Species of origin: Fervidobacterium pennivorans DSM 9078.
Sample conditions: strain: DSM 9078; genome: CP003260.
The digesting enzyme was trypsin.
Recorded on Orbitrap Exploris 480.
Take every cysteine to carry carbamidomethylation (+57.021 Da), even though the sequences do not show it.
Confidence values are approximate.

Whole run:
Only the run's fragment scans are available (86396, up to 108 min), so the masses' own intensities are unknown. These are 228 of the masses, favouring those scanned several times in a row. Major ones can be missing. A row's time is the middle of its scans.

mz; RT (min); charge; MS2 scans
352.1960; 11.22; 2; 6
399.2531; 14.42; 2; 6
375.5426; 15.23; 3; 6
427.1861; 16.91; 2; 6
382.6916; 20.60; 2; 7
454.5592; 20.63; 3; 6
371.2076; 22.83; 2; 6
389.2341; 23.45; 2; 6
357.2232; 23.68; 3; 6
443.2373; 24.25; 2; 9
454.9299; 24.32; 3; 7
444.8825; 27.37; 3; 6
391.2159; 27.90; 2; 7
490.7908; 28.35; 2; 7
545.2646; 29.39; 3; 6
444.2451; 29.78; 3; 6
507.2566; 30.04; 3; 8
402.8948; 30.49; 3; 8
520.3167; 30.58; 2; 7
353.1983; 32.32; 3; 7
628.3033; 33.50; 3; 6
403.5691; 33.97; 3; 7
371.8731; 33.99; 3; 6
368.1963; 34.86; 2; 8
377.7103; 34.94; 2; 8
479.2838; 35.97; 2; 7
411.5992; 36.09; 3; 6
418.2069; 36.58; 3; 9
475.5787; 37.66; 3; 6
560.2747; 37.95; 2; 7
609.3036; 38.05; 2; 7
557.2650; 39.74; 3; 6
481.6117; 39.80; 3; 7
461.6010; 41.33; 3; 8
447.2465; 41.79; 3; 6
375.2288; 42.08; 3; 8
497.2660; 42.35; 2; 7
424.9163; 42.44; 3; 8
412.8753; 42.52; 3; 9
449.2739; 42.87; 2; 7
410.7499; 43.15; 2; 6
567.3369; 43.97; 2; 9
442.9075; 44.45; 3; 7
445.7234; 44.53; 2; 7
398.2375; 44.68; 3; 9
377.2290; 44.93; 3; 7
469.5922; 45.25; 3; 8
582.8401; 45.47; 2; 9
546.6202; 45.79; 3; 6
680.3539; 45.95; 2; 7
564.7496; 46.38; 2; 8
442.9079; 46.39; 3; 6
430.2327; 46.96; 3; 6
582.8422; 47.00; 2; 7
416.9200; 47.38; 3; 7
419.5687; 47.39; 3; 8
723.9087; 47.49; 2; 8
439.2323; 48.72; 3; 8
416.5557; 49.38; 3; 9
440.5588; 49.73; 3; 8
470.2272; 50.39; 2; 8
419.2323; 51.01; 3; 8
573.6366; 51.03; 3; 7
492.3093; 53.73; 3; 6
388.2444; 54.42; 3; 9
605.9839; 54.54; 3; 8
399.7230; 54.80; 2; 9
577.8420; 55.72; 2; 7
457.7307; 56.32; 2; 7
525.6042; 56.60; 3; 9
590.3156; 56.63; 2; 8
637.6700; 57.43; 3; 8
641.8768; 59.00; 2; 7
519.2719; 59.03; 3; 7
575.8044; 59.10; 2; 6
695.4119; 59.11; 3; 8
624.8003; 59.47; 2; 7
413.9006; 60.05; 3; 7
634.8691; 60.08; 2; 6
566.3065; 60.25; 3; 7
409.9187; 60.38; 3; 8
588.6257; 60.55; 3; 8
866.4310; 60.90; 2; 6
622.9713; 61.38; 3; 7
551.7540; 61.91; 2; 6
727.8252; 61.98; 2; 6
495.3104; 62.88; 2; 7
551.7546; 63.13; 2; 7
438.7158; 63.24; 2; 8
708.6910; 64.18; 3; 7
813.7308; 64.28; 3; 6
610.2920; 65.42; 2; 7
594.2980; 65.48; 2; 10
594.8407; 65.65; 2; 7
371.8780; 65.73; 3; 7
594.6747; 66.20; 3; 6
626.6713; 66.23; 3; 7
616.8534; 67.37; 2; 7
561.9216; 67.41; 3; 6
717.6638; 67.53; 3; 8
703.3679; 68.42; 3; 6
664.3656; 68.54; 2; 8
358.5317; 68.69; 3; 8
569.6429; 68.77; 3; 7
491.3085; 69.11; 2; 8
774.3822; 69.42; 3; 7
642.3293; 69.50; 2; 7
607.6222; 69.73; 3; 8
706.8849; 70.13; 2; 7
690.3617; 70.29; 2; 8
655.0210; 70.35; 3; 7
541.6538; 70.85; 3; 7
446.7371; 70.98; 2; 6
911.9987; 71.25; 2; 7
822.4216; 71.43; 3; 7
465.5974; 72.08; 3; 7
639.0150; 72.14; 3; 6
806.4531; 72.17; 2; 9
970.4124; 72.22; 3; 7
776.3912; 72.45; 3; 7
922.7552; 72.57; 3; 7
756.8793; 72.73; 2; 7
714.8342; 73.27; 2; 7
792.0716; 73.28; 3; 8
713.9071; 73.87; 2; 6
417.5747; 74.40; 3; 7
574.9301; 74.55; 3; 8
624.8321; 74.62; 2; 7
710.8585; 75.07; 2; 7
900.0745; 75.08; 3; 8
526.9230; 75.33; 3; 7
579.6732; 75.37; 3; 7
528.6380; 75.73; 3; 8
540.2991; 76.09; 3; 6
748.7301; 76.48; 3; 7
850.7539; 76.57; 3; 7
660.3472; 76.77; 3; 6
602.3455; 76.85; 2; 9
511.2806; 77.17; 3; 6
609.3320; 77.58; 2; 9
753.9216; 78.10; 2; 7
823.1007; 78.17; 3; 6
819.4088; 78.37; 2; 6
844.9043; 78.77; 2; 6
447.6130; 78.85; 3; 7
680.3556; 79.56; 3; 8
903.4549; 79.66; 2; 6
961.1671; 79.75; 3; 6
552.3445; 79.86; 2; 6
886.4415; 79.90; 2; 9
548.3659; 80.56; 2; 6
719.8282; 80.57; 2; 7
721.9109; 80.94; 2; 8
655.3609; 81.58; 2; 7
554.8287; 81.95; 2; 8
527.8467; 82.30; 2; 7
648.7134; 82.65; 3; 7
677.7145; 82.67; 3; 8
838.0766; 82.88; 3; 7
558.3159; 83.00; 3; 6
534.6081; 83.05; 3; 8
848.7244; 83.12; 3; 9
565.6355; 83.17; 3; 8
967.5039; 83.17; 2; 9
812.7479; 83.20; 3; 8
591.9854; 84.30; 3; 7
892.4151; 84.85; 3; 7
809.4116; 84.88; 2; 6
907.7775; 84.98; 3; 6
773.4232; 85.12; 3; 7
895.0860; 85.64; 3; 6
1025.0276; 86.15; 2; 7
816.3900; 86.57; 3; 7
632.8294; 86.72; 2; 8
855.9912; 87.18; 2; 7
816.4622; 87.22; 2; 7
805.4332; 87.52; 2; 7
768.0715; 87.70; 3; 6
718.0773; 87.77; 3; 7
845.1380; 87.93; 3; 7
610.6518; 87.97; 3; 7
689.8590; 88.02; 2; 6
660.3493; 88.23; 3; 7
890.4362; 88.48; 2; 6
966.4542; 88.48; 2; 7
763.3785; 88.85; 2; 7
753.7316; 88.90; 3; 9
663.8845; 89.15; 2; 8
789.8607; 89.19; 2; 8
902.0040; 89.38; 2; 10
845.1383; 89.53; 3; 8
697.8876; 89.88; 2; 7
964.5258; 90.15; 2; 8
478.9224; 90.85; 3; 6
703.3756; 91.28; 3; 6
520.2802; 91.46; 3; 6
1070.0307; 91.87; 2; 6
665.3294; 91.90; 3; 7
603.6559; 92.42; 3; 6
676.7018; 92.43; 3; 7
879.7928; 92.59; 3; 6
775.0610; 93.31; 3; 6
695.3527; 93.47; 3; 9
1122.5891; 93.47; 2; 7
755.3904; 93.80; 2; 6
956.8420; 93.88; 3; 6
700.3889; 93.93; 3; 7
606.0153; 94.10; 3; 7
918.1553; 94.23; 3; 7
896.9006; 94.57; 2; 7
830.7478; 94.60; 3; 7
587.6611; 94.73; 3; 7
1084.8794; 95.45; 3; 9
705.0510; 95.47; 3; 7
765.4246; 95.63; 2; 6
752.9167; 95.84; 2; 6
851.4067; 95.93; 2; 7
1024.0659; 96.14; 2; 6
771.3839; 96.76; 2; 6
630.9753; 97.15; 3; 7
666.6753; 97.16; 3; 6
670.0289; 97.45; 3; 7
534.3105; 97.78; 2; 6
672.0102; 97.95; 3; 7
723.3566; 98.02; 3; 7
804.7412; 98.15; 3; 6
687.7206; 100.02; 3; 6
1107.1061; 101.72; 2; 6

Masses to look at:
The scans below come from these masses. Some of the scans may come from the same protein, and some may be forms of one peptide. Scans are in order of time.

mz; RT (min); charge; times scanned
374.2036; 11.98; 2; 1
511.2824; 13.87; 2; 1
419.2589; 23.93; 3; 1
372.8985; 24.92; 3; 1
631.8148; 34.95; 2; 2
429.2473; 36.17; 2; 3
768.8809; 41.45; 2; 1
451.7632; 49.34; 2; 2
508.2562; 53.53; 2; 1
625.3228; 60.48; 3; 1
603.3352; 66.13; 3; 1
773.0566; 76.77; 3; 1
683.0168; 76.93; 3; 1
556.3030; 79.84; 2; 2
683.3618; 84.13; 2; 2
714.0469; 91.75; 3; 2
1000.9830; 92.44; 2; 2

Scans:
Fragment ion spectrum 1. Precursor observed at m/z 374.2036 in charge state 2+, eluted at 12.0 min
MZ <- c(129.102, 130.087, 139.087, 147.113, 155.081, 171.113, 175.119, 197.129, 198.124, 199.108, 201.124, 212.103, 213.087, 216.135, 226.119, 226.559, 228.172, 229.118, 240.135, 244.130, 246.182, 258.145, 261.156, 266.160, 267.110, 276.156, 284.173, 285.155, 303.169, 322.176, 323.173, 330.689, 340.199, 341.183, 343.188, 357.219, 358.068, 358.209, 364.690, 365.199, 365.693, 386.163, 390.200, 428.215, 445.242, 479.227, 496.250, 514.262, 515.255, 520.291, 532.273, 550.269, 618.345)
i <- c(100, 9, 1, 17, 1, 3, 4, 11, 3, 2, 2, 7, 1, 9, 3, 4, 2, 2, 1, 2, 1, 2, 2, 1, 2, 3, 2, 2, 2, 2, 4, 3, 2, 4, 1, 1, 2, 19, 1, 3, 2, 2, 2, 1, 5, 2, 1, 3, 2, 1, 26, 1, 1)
Rank 1: unknown

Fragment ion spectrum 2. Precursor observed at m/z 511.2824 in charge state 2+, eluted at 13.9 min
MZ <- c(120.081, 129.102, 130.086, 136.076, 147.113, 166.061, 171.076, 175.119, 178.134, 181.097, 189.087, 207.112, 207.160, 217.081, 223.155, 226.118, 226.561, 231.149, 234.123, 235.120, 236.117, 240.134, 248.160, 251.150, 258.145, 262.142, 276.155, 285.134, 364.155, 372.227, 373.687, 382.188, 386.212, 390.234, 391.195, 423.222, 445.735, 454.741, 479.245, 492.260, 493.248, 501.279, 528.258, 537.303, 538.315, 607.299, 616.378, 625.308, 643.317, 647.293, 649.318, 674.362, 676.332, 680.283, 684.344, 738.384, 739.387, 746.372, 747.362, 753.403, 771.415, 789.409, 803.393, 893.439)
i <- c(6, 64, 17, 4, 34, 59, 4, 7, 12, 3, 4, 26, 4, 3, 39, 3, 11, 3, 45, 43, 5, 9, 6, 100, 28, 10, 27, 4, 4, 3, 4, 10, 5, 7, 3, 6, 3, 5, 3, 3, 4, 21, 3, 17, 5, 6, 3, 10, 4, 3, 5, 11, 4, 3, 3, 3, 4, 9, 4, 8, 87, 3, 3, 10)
Rank 1: LHPHFKDK [99%]
Protein: Ribonuclease, Rne/Rng family (Ferpe_0374, H9UAH1)
Assignments: 120.081 imm(F); 129.102 y1-18; 130.086 y1-17; 147.113 y1; 223.155 a2; 235.120 int HP; 251.150 b2; 262.142 y2; 285.134 int HF; 372.227 y3-18; 382.188 int PHF; 386.212 y6(2+); 390.234 y3; 391.195 int FKD; 445.735 y7-18(2+); 454.741 y7(2+); 528.258 int HFKD; 537.303 y4; 625.308 int PHFKD; 674.362 y5; 753.403 y6-18; 771.415 y6

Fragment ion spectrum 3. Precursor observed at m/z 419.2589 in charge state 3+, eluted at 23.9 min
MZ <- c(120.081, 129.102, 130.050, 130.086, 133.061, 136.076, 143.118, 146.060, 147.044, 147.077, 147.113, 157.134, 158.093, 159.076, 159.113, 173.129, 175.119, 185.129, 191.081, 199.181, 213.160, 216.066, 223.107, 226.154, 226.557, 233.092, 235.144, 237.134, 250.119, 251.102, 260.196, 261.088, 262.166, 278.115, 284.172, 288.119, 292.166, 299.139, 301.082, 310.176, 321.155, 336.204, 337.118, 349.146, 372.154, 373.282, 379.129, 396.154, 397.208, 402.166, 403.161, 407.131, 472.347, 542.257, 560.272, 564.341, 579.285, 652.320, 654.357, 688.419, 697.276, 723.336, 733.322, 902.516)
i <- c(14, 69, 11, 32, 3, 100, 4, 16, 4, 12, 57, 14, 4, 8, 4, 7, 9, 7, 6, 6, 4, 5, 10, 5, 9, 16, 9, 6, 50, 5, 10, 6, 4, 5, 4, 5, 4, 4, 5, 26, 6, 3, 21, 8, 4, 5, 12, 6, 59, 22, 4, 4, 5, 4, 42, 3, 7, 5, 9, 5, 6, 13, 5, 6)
Rank 1: KPKDVSEVIIK [99%]
Protein: Ribonuclease, Rne/Rng family (Ferpe_0374, H9UAH1)
Assignments: 129.102 y1-18; 130.086 y1-17; 147.113 y1; 226.154 b2; 235.144 b4(2+); 260.196 y2; 336.204 y6-17(2+); 373.282 y3; 472.347 y4; 564.341 y10(2+); 688.419 y6; 902.516 y8

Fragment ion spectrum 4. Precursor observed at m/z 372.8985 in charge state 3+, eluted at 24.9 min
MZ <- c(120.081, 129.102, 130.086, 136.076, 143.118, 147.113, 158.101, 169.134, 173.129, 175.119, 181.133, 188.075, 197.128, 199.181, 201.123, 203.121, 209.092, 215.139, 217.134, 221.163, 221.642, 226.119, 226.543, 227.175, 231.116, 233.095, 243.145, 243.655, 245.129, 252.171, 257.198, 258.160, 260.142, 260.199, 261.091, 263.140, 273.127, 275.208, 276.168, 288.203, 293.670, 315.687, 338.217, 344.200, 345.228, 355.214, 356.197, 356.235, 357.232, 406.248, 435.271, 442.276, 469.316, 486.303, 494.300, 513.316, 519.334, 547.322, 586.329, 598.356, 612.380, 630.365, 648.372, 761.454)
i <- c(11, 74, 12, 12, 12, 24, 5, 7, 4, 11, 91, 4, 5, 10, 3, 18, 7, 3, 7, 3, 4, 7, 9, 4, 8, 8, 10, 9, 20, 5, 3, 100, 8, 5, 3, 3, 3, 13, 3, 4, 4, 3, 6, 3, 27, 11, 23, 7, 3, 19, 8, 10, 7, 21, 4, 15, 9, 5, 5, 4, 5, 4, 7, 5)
Rank 1: NKIIEIMKK [99%]
Protein: Ribonuclease, Rne/Rng family (Ferpe_0374, H9UAH1)
Assignments: 129.102 y1-18; 130.086 y1-17; 147.113 y1; 226.119 b2-17; 243.145 b2; 257.198 y2-18; 275.208 y2; 315.687 y5-18(2+); 338.217 b3-18; 406.248 y3; 469.316 b4; 519.334 y4; 598.356 b5; 630.365 y5-18; 648.372 y5; 761.454 y6

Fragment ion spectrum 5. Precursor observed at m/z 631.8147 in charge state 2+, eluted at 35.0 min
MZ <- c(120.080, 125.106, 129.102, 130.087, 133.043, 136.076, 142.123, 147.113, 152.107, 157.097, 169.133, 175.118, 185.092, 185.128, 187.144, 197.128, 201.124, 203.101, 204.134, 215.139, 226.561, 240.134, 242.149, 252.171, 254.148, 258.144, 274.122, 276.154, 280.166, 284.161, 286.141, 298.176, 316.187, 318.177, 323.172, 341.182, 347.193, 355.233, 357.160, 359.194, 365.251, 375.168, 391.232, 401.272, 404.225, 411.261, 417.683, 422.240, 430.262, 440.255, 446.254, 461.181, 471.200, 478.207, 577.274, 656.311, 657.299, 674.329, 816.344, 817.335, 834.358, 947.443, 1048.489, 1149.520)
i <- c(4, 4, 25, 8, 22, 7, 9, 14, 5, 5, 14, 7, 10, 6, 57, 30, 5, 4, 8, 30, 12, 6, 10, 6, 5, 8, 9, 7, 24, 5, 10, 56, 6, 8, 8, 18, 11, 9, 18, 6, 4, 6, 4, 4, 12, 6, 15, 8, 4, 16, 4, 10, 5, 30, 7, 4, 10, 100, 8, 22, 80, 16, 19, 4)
Rank 1: LTTICPVCNGK [99%]
Protein: Ribonuclease, Rne/Rng family (Ferpe_0374, H9UAH1)
Assignments: 129.102 y1-18; 130.087 y1-17; 133.043 imm(C(cam)); 147.113 y1; 185.092 int TT-18; 187.144 a2; 197.128 b2-18; 203.101 int TT; 204.134 y2; 215.139 b2; 274.122 int IC; 298.176 b3-18; 316.187 b3; 318.177 y3; 357.160 int CPV; 375.168 int TIC; 411.261 b4-18; 417.683 y7(2+); 461.181 y4-17; 471.200 int PVCN; 478.207 y4; 577.274 y5; 657.299 y6-17; 674.329 y6; 817.335 y7-17; 834.358 y7; 947.443 y8; 1048.489 y9

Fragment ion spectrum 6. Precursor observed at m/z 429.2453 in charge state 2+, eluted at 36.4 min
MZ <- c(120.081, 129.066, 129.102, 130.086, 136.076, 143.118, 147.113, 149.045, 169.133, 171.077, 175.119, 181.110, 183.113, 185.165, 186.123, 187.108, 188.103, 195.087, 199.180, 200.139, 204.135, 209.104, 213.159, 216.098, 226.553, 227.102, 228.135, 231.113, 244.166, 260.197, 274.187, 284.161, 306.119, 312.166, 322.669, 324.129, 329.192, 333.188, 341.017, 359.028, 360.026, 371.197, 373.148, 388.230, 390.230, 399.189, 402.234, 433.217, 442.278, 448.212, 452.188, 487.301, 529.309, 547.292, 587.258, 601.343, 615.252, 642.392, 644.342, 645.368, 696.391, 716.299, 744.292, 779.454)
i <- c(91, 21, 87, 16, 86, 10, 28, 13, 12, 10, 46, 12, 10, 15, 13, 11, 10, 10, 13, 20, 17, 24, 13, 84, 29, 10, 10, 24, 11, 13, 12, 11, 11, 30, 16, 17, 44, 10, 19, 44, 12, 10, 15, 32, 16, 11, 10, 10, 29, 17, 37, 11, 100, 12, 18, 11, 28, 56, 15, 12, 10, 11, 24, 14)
Rank 1: TNISLPGR [99%]
Protein: Ribonuclease, Rne/Rng family (Ferpe_0374, H9UAH1)
Assignments: 175.119 y1; 188.103 a2; 216.098 b2; 312.166 y3-17; 329.192 y3; 399.189 b4-17; 442.278 y4; 529.309 y5; 642.392 y6

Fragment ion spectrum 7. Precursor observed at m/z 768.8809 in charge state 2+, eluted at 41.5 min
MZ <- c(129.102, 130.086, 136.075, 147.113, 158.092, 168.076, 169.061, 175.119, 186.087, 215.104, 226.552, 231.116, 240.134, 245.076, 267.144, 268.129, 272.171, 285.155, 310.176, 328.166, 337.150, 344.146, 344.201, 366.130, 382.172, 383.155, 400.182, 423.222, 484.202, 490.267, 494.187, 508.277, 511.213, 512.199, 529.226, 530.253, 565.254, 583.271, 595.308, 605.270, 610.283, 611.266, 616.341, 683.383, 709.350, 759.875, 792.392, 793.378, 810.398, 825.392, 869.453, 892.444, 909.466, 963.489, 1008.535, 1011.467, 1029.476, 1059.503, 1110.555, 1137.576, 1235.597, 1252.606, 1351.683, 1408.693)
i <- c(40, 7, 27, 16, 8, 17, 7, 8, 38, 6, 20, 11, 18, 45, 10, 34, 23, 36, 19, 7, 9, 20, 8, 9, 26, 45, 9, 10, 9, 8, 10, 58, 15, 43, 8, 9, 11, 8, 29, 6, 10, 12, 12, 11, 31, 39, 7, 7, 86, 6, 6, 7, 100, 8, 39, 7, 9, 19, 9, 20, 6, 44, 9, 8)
Rank 1: QGVDEVVTNSPTYK [99%]
Protein: Ribonuclease, Rne/Rng family (Ferpe_0374, H9UAH1)
Assignments: 129.102 y1-18; 130.086 y1-17; 136.075 imm(Y); 147.113 y1; 158.092 a2; 168.076 b2-18; 169.061 b2-17; 186.087 b2; 215.104 int VD; 245.076 int DE; 267.144 b3-18; 268.129 b3-17; 285.155 b3; 310.176 y2; 344.146 int VDE; 382.172 b4-18; 383.155 b4-17; 400.182 b4; 490.267 y4-18; 508.277 y4; 511.213 b5-18; 512.199 b5-17; 529.226 b5; 595.308 y5; 610.283 b6-18; 611.266 b6-17; 709.350 y6; 759.875 prec-18(2+); 792.392 y7-18; 793.378 y7-17; 810.398 y7; 892.444 y8-17; 909.466 y8; 1008.535 y9; 1011.467 b10-18; 1029.476 b10; 1137.576 y10; 1252.606 y11; 1351.683 y12; 1408.693 y13

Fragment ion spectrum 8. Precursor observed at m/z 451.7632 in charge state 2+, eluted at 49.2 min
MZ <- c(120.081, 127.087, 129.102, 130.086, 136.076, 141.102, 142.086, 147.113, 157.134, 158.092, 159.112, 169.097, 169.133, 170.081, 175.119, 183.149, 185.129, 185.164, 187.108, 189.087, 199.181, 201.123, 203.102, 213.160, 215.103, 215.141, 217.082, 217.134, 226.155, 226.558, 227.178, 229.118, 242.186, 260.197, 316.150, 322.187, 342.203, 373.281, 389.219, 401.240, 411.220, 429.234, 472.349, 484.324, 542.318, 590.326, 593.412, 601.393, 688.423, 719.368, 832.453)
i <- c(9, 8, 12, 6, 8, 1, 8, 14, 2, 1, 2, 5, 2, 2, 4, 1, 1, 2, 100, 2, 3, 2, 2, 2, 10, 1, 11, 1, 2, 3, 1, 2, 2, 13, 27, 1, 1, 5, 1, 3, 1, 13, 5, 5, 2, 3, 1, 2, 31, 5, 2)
Relative to scan 3, the neutral mass is about 353.24 Da lighter. The peaks in common include scan 3's y1, y2, y3, y4 and y6.
Rank 1: DVSEVIIK [99%]
Protein: Ribonuclease, Rne/Rng family (Ferpe_0374, H9UAH1)
Assignments: 129.102 y1-18; 130.086 y1-17; 147.113 y1; 185.164 int VI-28; 187.108 a2; 189.087 int SE-28; 199.181 int II-28; 201.123 int EV-28; 213.160 int VI; 215.103 b2; 217.082 int SE; 227.178 int II; 229.118 int EV; 242.186 y2-18; 260.197 y2; 316.150 int VSE; 342.203 int EVI; 373.281 y3; 429.234 int SEVI; 472.349 y4; 601.393 y5; 688.423 y6

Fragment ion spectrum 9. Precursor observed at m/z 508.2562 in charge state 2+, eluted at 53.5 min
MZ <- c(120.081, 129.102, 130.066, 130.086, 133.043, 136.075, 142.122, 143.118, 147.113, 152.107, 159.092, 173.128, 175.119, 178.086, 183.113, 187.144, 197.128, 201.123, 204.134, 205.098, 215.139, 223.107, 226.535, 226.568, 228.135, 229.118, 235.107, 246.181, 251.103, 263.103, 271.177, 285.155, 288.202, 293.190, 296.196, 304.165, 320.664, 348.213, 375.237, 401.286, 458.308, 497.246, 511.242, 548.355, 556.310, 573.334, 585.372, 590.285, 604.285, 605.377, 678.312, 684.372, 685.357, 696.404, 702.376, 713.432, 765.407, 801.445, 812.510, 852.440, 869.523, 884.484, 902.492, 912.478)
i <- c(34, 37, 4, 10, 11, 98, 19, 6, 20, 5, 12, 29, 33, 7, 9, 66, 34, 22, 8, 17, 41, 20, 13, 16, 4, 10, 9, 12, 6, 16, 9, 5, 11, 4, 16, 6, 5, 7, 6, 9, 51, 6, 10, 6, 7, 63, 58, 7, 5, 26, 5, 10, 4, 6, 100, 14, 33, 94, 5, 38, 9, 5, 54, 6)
Rank 1: YSCGFIIR [99%]
Protein: Ribonuclease, Rne/Rng family (Ferpe_0374, H9UAH1)
Assignments: 120.081 imm(F); 133.043 imm(C(cam)); 136.075 imm(Y); 175.119 y1; 223.107 a2; 251.103 b2; 271.177 y2-17; 288.202 y2; 401.286 y3; 548.355 y4; 605.377 y5; 765.407 y6; 852.440 y7
Probably mixed in: ITVEDGILR, charge 2, m/z 508.29; its peaks: 215.139 b2; 458.308 y4; 573.334 y5; 702.376 y6; 801.445 y7; 902.492 y8

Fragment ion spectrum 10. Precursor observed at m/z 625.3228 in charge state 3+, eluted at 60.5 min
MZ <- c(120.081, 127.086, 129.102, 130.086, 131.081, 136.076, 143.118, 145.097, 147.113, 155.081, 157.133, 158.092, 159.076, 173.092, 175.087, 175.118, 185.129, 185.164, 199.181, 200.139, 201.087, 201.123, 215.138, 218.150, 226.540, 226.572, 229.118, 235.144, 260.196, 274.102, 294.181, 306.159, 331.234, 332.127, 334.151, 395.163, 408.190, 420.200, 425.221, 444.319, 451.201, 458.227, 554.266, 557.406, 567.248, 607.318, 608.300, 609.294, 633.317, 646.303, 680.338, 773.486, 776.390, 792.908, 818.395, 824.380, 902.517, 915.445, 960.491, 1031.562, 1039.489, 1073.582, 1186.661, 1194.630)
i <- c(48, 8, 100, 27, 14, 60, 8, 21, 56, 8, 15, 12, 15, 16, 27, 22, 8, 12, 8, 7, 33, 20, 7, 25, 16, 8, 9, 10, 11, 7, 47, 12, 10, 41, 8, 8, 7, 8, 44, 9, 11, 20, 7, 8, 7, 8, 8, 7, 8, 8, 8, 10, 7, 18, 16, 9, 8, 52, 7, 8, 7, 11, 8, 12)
Rank 1: ATEQHIYEESELLIAK [99%]
Protein: Ribonuclease, Rne/Rng family (Ferpe_0374, H9UAH1)
Assignments: 129.102 y1-18; 130.086 y1-17; 136.076 imm(Y); 145.097 a2; 147.113 y1; 155.081 b2-18; 173.092 b2; 200.139 y2-18; 201.123 y2-17; 218.150 y2; 331.234 y3; 444.319 y4; 557.406 y5; 567.248 b5; 680.338 b6; 773.486 y7; 902.517 y8; 1031.562 y9; 1194.630 y10

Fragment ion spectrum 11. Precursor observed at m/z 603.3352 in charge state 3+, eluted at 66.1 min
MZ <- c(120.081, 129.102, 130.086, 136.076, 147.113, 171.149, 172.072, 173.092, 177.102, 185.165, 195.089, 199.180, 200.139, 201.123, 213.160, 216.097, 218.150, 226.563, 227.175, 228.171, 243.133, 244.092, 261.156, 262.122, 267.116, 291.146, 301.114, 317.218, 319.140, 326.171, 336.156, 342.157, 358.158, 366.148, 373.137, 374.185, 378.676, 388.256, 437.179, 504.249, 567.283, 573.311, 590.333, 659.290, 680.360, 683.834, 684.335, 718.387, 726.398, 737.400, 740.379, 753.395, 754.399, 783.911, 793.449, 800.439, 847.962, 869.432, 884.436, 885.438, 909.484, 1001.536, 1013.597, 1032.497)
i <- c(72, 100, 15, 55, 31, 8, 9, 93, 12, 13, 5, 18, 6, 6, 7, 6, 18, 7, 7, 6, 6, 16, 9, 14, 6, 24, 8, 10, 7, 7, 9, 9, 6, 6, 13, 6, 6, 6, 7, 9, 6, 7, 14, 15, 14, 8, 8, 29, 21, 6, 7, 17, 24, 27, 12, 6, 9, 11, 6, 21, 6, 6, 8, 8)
Rank 1: LKDIRPEYLESFGLK [95%]
Protein: Ribonuclease, Rne/Rng family (Ferpe_0374, H9UAH1)
Assignments: 120.081 imm(F); 129.102 y1-18; 130.086 y1-17; 136.076 imm(Y); 147.113 y1; 317.218 y3; 680.360 y6; 726.398 y12(2+); 783.911 y13(2+); 793.449 y7; 847.962 y14(2+)

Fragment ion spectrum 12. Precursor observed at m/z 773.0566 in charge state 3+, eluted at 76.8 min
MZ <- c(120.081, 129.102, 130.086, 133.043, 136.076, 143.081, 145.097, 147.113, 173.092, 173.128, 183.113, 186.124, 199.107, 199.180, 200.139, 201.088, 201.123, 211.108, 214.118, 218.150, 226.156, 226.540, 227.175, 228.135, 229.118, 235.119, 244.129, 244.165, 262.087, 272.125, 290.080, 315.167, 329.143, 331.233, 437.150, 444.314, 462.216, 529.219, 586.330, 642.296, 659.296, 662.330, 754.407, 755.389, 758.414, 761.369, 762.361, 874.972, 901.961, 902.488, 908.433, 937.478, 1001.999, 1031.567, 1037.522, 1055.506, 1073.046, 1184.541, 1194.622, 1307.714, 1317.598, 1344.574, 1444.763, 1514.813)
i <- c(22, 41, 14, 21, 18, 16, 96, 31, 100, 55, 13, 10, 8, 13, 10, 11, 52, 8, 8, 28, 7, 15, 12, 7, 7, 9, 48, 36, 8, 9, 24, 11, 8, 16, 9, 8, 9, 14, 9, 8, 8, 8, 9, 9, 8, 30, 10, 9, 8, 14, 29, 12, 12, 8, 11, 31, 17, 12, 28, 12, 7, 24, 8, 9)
Against scan 10, this peptide measures about 443.20 Da heavier. Recurring here: that scan's y1, y2, y3, y4, y9 and y10.
Rank 1: TAAAEATEQHIYEESELLIAK [99%]
Protein: Ribonuclease, Rne/Rng family (Ferpe_0374, H9UAH1)
Assignments: 129.102 y1-18; 130.086 y1-17; 136.076 imm(Y); 143.081 int AA; 145.097 a2; 147.113 y1; 173.092 b2; 199.180 int LL-28; 200.139 y2-18; 201.088 int AE; 201.123 y2-17; 214.118 int AAA; 218.150 y2; 227.175 int LL; 244.129 b3; 272.125 int AAE; 315.167 b4; 331.233 y3; 444.314 y4; 901.961 y15(2+); 937.478 y16(2+); 1001.999 y17(2+); 1031.567 y9; 1037.522 y18(2+); 1073.046 y19(2+); 1194.622 y10; 1307.714 y11; 1444.763 y12
Probably mixed in: TVCEFFGLEDAEK, charge 2, m/z 772.85; its peaks: 462.216 y4; 761.369 y7; 908.433 y8; 1055.506 y9; 1184.541 y10; 1344.574 y11

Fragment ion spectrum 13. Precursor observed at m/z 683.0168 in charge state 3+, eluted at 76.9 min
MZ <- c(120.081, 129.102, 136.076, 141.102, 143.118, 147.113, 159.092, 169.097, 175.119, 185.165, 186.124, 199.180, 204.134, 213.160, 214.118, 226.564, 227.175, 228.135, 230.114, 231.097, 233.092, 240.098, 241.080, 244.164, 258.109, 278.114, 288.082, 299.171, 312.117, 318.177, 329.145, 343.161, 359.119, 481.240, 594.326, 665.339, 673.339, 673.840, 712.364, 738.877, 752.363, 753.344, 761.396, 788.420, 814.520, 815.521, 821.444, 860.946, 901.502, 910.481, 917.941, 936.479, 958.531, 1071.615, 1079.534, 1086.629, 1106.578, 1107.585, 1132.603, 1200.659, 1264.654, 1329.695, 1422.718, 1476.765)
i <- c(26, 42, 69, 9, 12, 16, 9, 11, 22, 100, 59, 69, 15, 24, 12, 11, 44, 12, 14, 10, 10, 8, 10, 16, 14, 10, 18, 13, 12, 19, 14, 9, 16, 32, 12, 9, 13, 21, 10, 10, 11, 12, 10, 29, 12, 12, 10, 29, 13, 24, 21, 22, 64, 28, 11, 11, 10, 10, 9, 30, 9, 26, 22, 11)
Rank 1: VIDGDAFEELGINEELKR [99%]
Protein: Ribonuclease, Rne/Rng family (Ferpe_0374, H9UAH1)
Assignments: 120.081 imm(F); 175.119 y1; 185.165 a2; 213.160 b2; 288.082 int DGD; 359.119 int DGDA; 738.877 y12(2+); 788.420 y6; 901.502 y7; 917.941 y16(2+); 958.531 y8; 1071.615 y9; 1200.659 y10; 1329.695 y11; 1476.765 y12

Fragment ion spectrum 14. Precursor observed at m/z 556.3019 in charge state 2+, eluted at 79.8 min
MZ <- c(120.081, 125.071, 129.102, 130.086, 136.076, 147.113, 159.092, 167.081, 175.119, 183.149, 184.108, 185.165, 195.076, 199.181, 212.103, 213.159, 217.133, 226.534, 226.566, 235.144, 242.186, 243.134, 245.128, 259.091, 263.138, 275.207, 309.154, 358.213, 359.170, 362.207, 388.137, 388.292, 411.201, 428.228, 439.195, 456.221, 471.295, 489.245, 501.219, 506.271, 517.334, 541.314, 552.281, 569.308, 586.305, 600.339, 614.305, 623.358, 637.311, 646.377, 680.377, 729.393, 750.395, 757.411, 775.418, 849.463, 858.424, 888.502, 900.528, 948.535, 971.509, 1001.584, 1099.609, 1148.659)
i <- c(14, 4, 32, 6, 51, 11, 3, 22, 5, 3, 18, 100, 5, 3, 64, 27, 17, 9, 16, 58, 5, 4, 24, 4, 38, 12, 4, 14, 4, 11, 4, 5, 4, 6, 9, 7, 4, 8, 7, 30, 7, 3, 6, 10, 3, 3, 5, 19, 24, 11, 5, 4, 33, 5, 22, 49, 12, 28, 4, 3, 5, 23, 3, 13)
Rank 1: YVVLMPFSR [99%]
Protein: Ribonuclease, Rne/Rng family (Ferpe_0374, H9UAH1)
Assignments: 120.081 imm(F); 136.076 imm(Y); 175.119 y1; 235.144 a2; 245.128 b2-18; 263.138 b2; 362.207 b3; 489.245 y4-17; 506.271 y4; 637.311 y5; 750.395 y6; 849.463 y7; 948.535 y8
Probably mixed in: IVPNPFLLEEEIKK, charge 3, m/z 556.99; its peaks: 147.113 y1; 213.159 b2; 275.207 y2; 388.292 y3; 517.334 y4; 646.377 y5; 775.418 y6; 888.502 y7; 1001.584 y8; 1148.659 y9

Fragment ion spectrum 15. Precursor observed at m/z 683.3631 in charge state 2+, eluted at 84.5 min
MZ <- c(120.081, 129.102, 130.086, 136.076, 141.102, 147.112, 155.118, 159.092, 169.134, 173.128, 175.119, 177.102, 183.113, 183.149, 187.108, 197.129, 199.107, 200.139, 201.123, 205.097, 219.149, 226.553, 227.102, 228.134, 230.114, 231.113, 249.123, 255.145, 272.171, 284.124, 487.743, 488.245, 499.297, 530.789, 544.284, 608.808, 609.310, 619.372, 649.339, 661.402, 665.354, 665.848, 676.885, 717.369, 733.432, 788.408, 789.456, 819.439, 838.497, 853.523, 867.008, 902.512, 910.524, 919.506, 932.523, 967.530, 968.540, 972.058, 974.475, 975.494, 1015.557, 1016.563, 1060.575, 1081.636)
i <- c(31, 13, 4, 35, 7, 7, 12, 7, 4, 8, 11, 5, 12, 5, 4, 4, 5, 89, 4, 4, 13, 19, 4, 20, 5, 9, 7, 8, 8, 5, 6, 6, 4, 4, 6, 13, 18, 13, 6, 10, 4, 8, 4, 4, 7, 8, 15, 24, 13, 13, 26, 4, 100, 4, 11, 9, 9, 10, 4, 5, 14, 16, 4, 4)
Rank 1: GFTQLGLLEMTR [80%] or anything else [20%]
Protein: Ribonuclease, Rne/Rng family (Ferpe_0374, H9UAH1), if the peptide is right
Assignments: 120.081 imm(F); 175.119 y1; 177.102 a2; 205.097 b2; 530.789 y9(2+); 649.339 y5; 819.439 y7; 932.523 y8; 1060.575 y9

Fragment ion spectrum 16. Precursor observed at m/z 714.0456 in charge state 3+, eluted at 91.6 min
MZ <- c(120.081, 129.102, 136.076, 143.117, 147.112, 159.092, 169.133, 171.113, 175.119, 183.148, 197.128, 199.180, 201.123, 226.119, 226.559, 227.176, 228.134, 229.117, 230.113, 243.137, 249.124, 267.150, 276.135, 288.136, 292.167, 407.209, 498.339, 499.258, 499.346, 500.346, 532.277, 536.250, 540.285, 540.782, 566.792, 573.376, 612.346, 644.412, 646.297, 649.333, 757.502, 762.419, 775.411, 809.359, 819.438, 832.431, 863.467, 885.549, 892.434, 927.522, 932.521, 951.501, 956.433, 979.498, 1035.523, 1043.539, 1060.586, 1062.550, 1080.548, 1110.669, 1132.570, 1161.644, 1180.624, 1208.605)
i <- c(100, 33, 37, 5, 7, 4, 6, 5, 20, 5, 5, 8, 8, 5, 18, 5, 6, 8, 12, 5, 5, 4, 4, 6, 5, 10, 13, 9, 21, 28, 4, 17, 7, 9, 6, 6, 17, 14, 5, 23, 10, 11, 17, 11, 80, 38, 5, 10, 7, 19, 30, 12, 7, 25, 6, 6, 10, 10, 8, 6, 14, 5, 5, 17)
Rank 1: NRVEIYGFTQLGLLEMTR [99%]
Protein: Ribonuclease, Rne/Rng family (Ferpe_0374, H9UAH1)
Assignments: 120.081 imm(F); 136.076 imm(Y); 143.117 int LG-28; 171.113 int LG; 175.119 y1; 199.180 int LL-28; 201.123 int VE-28; 227.176 int LL; 229.117 int VE; 230.113 int TQ; 249.124 int FT; 407.209 y3; 499.258 b4; 536.250 y4; 540.782 b9(2+); 612.346 b5; 649.333 y5; 762.419 y6; 775.411 b6; 819.438 y7; 832.431 b7; 932.521 y8; 951.501 a8; 979.498 b8; 1060.586 y9; 1080.548 b9; 1208.605 b10

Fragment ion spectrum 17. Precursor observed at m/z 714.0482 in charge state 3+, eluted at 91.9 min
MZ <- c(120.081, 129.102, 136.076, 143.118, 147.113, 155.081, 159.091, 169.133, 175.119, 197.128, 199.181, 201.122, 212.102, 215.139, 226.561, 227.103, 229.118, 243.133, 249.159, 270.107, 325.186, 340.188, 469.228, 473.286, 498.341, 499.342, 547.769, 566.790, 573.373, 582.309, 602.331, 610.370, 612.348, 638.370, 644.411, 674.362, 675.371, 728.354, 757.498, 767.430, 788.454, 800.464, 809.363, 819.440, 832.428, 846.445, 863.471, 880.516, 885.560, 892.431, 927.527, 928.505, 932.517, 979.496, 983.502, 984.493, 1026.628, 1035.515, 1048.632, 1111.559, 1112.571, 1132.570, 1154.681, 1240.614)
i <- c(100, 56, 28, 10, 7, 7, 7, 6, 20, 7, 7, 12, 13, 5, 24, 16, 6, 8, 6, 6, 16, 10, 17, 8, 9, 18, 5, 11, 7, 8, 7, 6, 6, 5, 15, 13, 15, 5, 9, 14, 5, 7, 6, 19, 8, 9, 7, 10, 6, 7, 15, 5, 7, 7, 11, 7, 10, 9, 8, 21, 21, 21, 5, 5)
Same precursor as scan 16 and at about the same time. Shared peaks include that scan's b5, b7, b8, y1, y7 and y8.
Rank 1: NRVEIYGFTQLGLLEMTR [90%]
Protein: Ribonuclease, Rne/Rng family (Ferpe_0374, H9UAH1)
Assignments: 120.081 imm(F); 136.076 imm(Y); 175.119 y1; 612.348 b5; 674.362 y12-18(2+); 819.440 y7; 832.428 b7; 932.517 y8; 979.496 b8; 983.502 b17(2+)

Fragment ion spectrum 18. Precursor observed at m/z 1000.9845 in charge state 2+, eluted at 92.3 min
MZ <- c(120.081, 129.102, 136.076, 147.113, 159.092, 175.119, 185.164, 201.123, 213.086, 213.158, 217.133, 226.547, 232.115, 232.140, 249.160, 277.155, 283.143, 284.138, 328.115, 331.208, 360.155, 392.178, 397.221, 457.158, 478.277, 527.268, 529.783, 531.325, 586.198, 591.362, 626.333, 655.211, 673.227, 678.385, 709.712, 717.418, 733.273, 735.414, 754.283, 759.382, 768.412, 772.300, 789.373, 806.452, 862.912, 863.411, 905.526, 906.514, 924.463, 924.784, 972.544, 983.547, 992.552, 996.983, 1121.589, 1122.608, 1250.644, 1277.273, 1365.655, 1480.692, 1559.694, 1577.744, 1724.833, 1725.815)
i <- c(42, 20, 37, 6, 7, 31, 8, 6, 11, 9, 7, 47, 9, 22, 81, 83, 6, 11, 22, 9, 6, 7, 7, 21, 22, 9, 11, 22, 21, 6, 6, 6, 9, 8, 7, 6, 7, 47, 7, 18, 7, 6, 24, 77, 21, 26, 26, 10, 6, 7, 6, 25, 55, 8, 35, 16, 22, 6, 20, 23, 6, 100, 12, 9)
Rank 1: IYFPDDEESVAGSIFVGR [99%]
Protein: Ribonuclease, Rne/Rng family (Ferpe_0374, H9UAH1)
Assignments: 120.081 imm(F); 136.076 imm(Y); 175.119 y1; 201.123 int SI; 213.086 int PD; 232.140 y2; 249.160 a2; 277.155 b2; 328.115 int PDD; 331.208 y3; 360.155 int FPD; 457.158 int PDDE; 478.277 y4; 586.198 int PDDEE; 591.362 y5; 673.227 int PDDEES; 678.385 y6; 735.414 y7; 789.373 y15(2+); 806.452 y8; 862.912 y16(2+); 863.411 y16(2+) iso1; 905.526 y9; 992.552 y10; 1121.589 y11; 1250.644 y12; 1365.655 y13; 1480.692 y14; 1577.744 y15; 1724.833 y16

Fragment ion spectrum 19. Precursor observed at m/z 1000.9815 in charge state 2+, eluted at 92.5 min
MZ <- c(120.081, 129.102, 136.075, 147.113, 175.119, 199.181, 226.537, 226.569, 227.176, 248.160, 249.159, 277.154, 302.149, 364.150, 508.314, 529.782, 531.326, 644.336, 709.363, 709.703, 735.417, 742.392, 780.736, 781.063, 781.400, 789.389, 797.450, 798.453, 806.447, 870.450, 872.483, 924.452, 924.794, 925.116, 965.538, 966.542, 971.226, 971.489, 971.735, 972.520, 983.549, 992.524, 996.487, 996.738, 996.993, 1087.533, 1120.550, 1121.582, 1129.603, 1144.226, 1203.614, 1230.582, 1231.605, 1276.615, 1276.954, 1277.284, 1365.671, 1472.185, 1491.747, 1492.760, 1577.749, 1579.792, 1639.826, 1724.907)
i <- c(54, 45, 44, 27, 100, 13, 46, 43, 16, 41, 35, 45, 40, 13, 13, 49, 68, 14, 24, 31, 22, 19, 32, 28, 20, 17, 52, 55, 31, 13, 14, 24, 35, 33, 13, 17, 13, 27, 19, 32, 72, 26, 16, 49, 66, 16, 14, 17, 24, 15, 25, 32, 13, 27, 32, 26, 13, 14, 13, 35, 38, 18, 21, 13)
Same precursor as scan 18 and at about the same time. Recurring here: that scan's b2, y1, y7, y8, y11, y13, y15 and y15(2+).
Rank 1: IYFPDDEESVAGSIFVGR [80%] or anything else [20%]
Protein: Ribonuclease, Rne/Rng family (Ferpe_0374, H9UAH1), if the peptide is right
Assignments: 120.081 imm(F); 136.075 imm(Y); 175.119 y1; 249.159 a2; 277.154 b2; 735.417 y7; 789.389 y15(2+); 806.447 y8; 1121.582 y11; 1365.671 y13; 1577.749 y15

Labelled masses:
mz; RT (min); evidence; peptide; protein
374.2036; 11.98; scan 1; unknown; -
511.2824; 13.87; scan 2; LHPHFKDK; Ribonuclease, Rne/Rng family (H9UAH1)
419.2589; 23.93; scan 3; KPKDVSEVIIK; Ribonuclease, Rne/Rng family (H9UAH1)
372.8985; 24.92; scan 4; NKIIEIMKK; Ribonuclease, Rne/Rng family (H9UAH1)
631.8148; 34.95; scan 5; LTTICPVCNGK; Ribonuclease, Rne/Rng family (H9UAH1)
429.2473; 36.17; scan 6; TNISLPGR; Ribonuclease, Rne/Rng family (H9UAH1)
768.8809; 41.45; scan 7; QGVDEVVTNSPTYK; Ribonuclease, Rne/Rng family (H9UAH1)
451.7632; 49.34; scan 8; DVSEVIIK; Ribonuclease, Rne/Rng family (H9UAH1)
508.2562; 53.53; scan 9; YSCGFIIR; Ribonuclease, Rne/Rng family (H9UAH1)
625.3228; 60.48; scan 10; ATEQHIYEESELLIAK; Ribonuclease, Rne/Rng family (H9UAH1)
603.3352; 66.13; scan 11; LKDIRPEYLESFGLK; Ribonuclease, Rne/Rng family (H9UAH1)
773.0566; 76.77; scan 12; TAAAEATEQHIYEESELLIAK; Ribonuclease, Rne/Rng family (H9UAH1)
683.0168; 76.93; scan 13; VIDGDAFEELGINEELKR; Ribonuclease, Rne/Rng family (H9UAH1)
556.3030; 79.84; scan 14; YVVLMPFSR; Ribonuclease, Rne/Rng family (H9UAH1)
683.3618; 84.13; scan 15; GFTQLGLLEMTR (uncertain); Ribonuclease, Rne/Rng family (H9UAH1), if the peptide is right
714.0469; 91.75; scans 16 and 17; NRVEIYGFTQLGLLEMTR; Ribonuclease, Rne/Rng family (H9UAH1)
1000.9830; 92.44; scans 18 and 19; IYFPDDEESVAGSIFVGR; Ribonuclease, Rne/Rng family (H9UAH1)

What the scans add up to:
- Scans 2, 3, 4, 5, 6, 7, 8, 9, 10, 11, 12, 13, 14, 16, 17 and 18: 15 peptides of Ribonuclease, Rne/Rng family (Ferpe_0374, H9UAH1). These scans cover residues 25-42, 67-81, 107-123, 151-179, 213-226, 240-257, 337-345, 352-369, 380-390 and 410-428 of its 460 residues. Scans 15 and 19 may belong here too.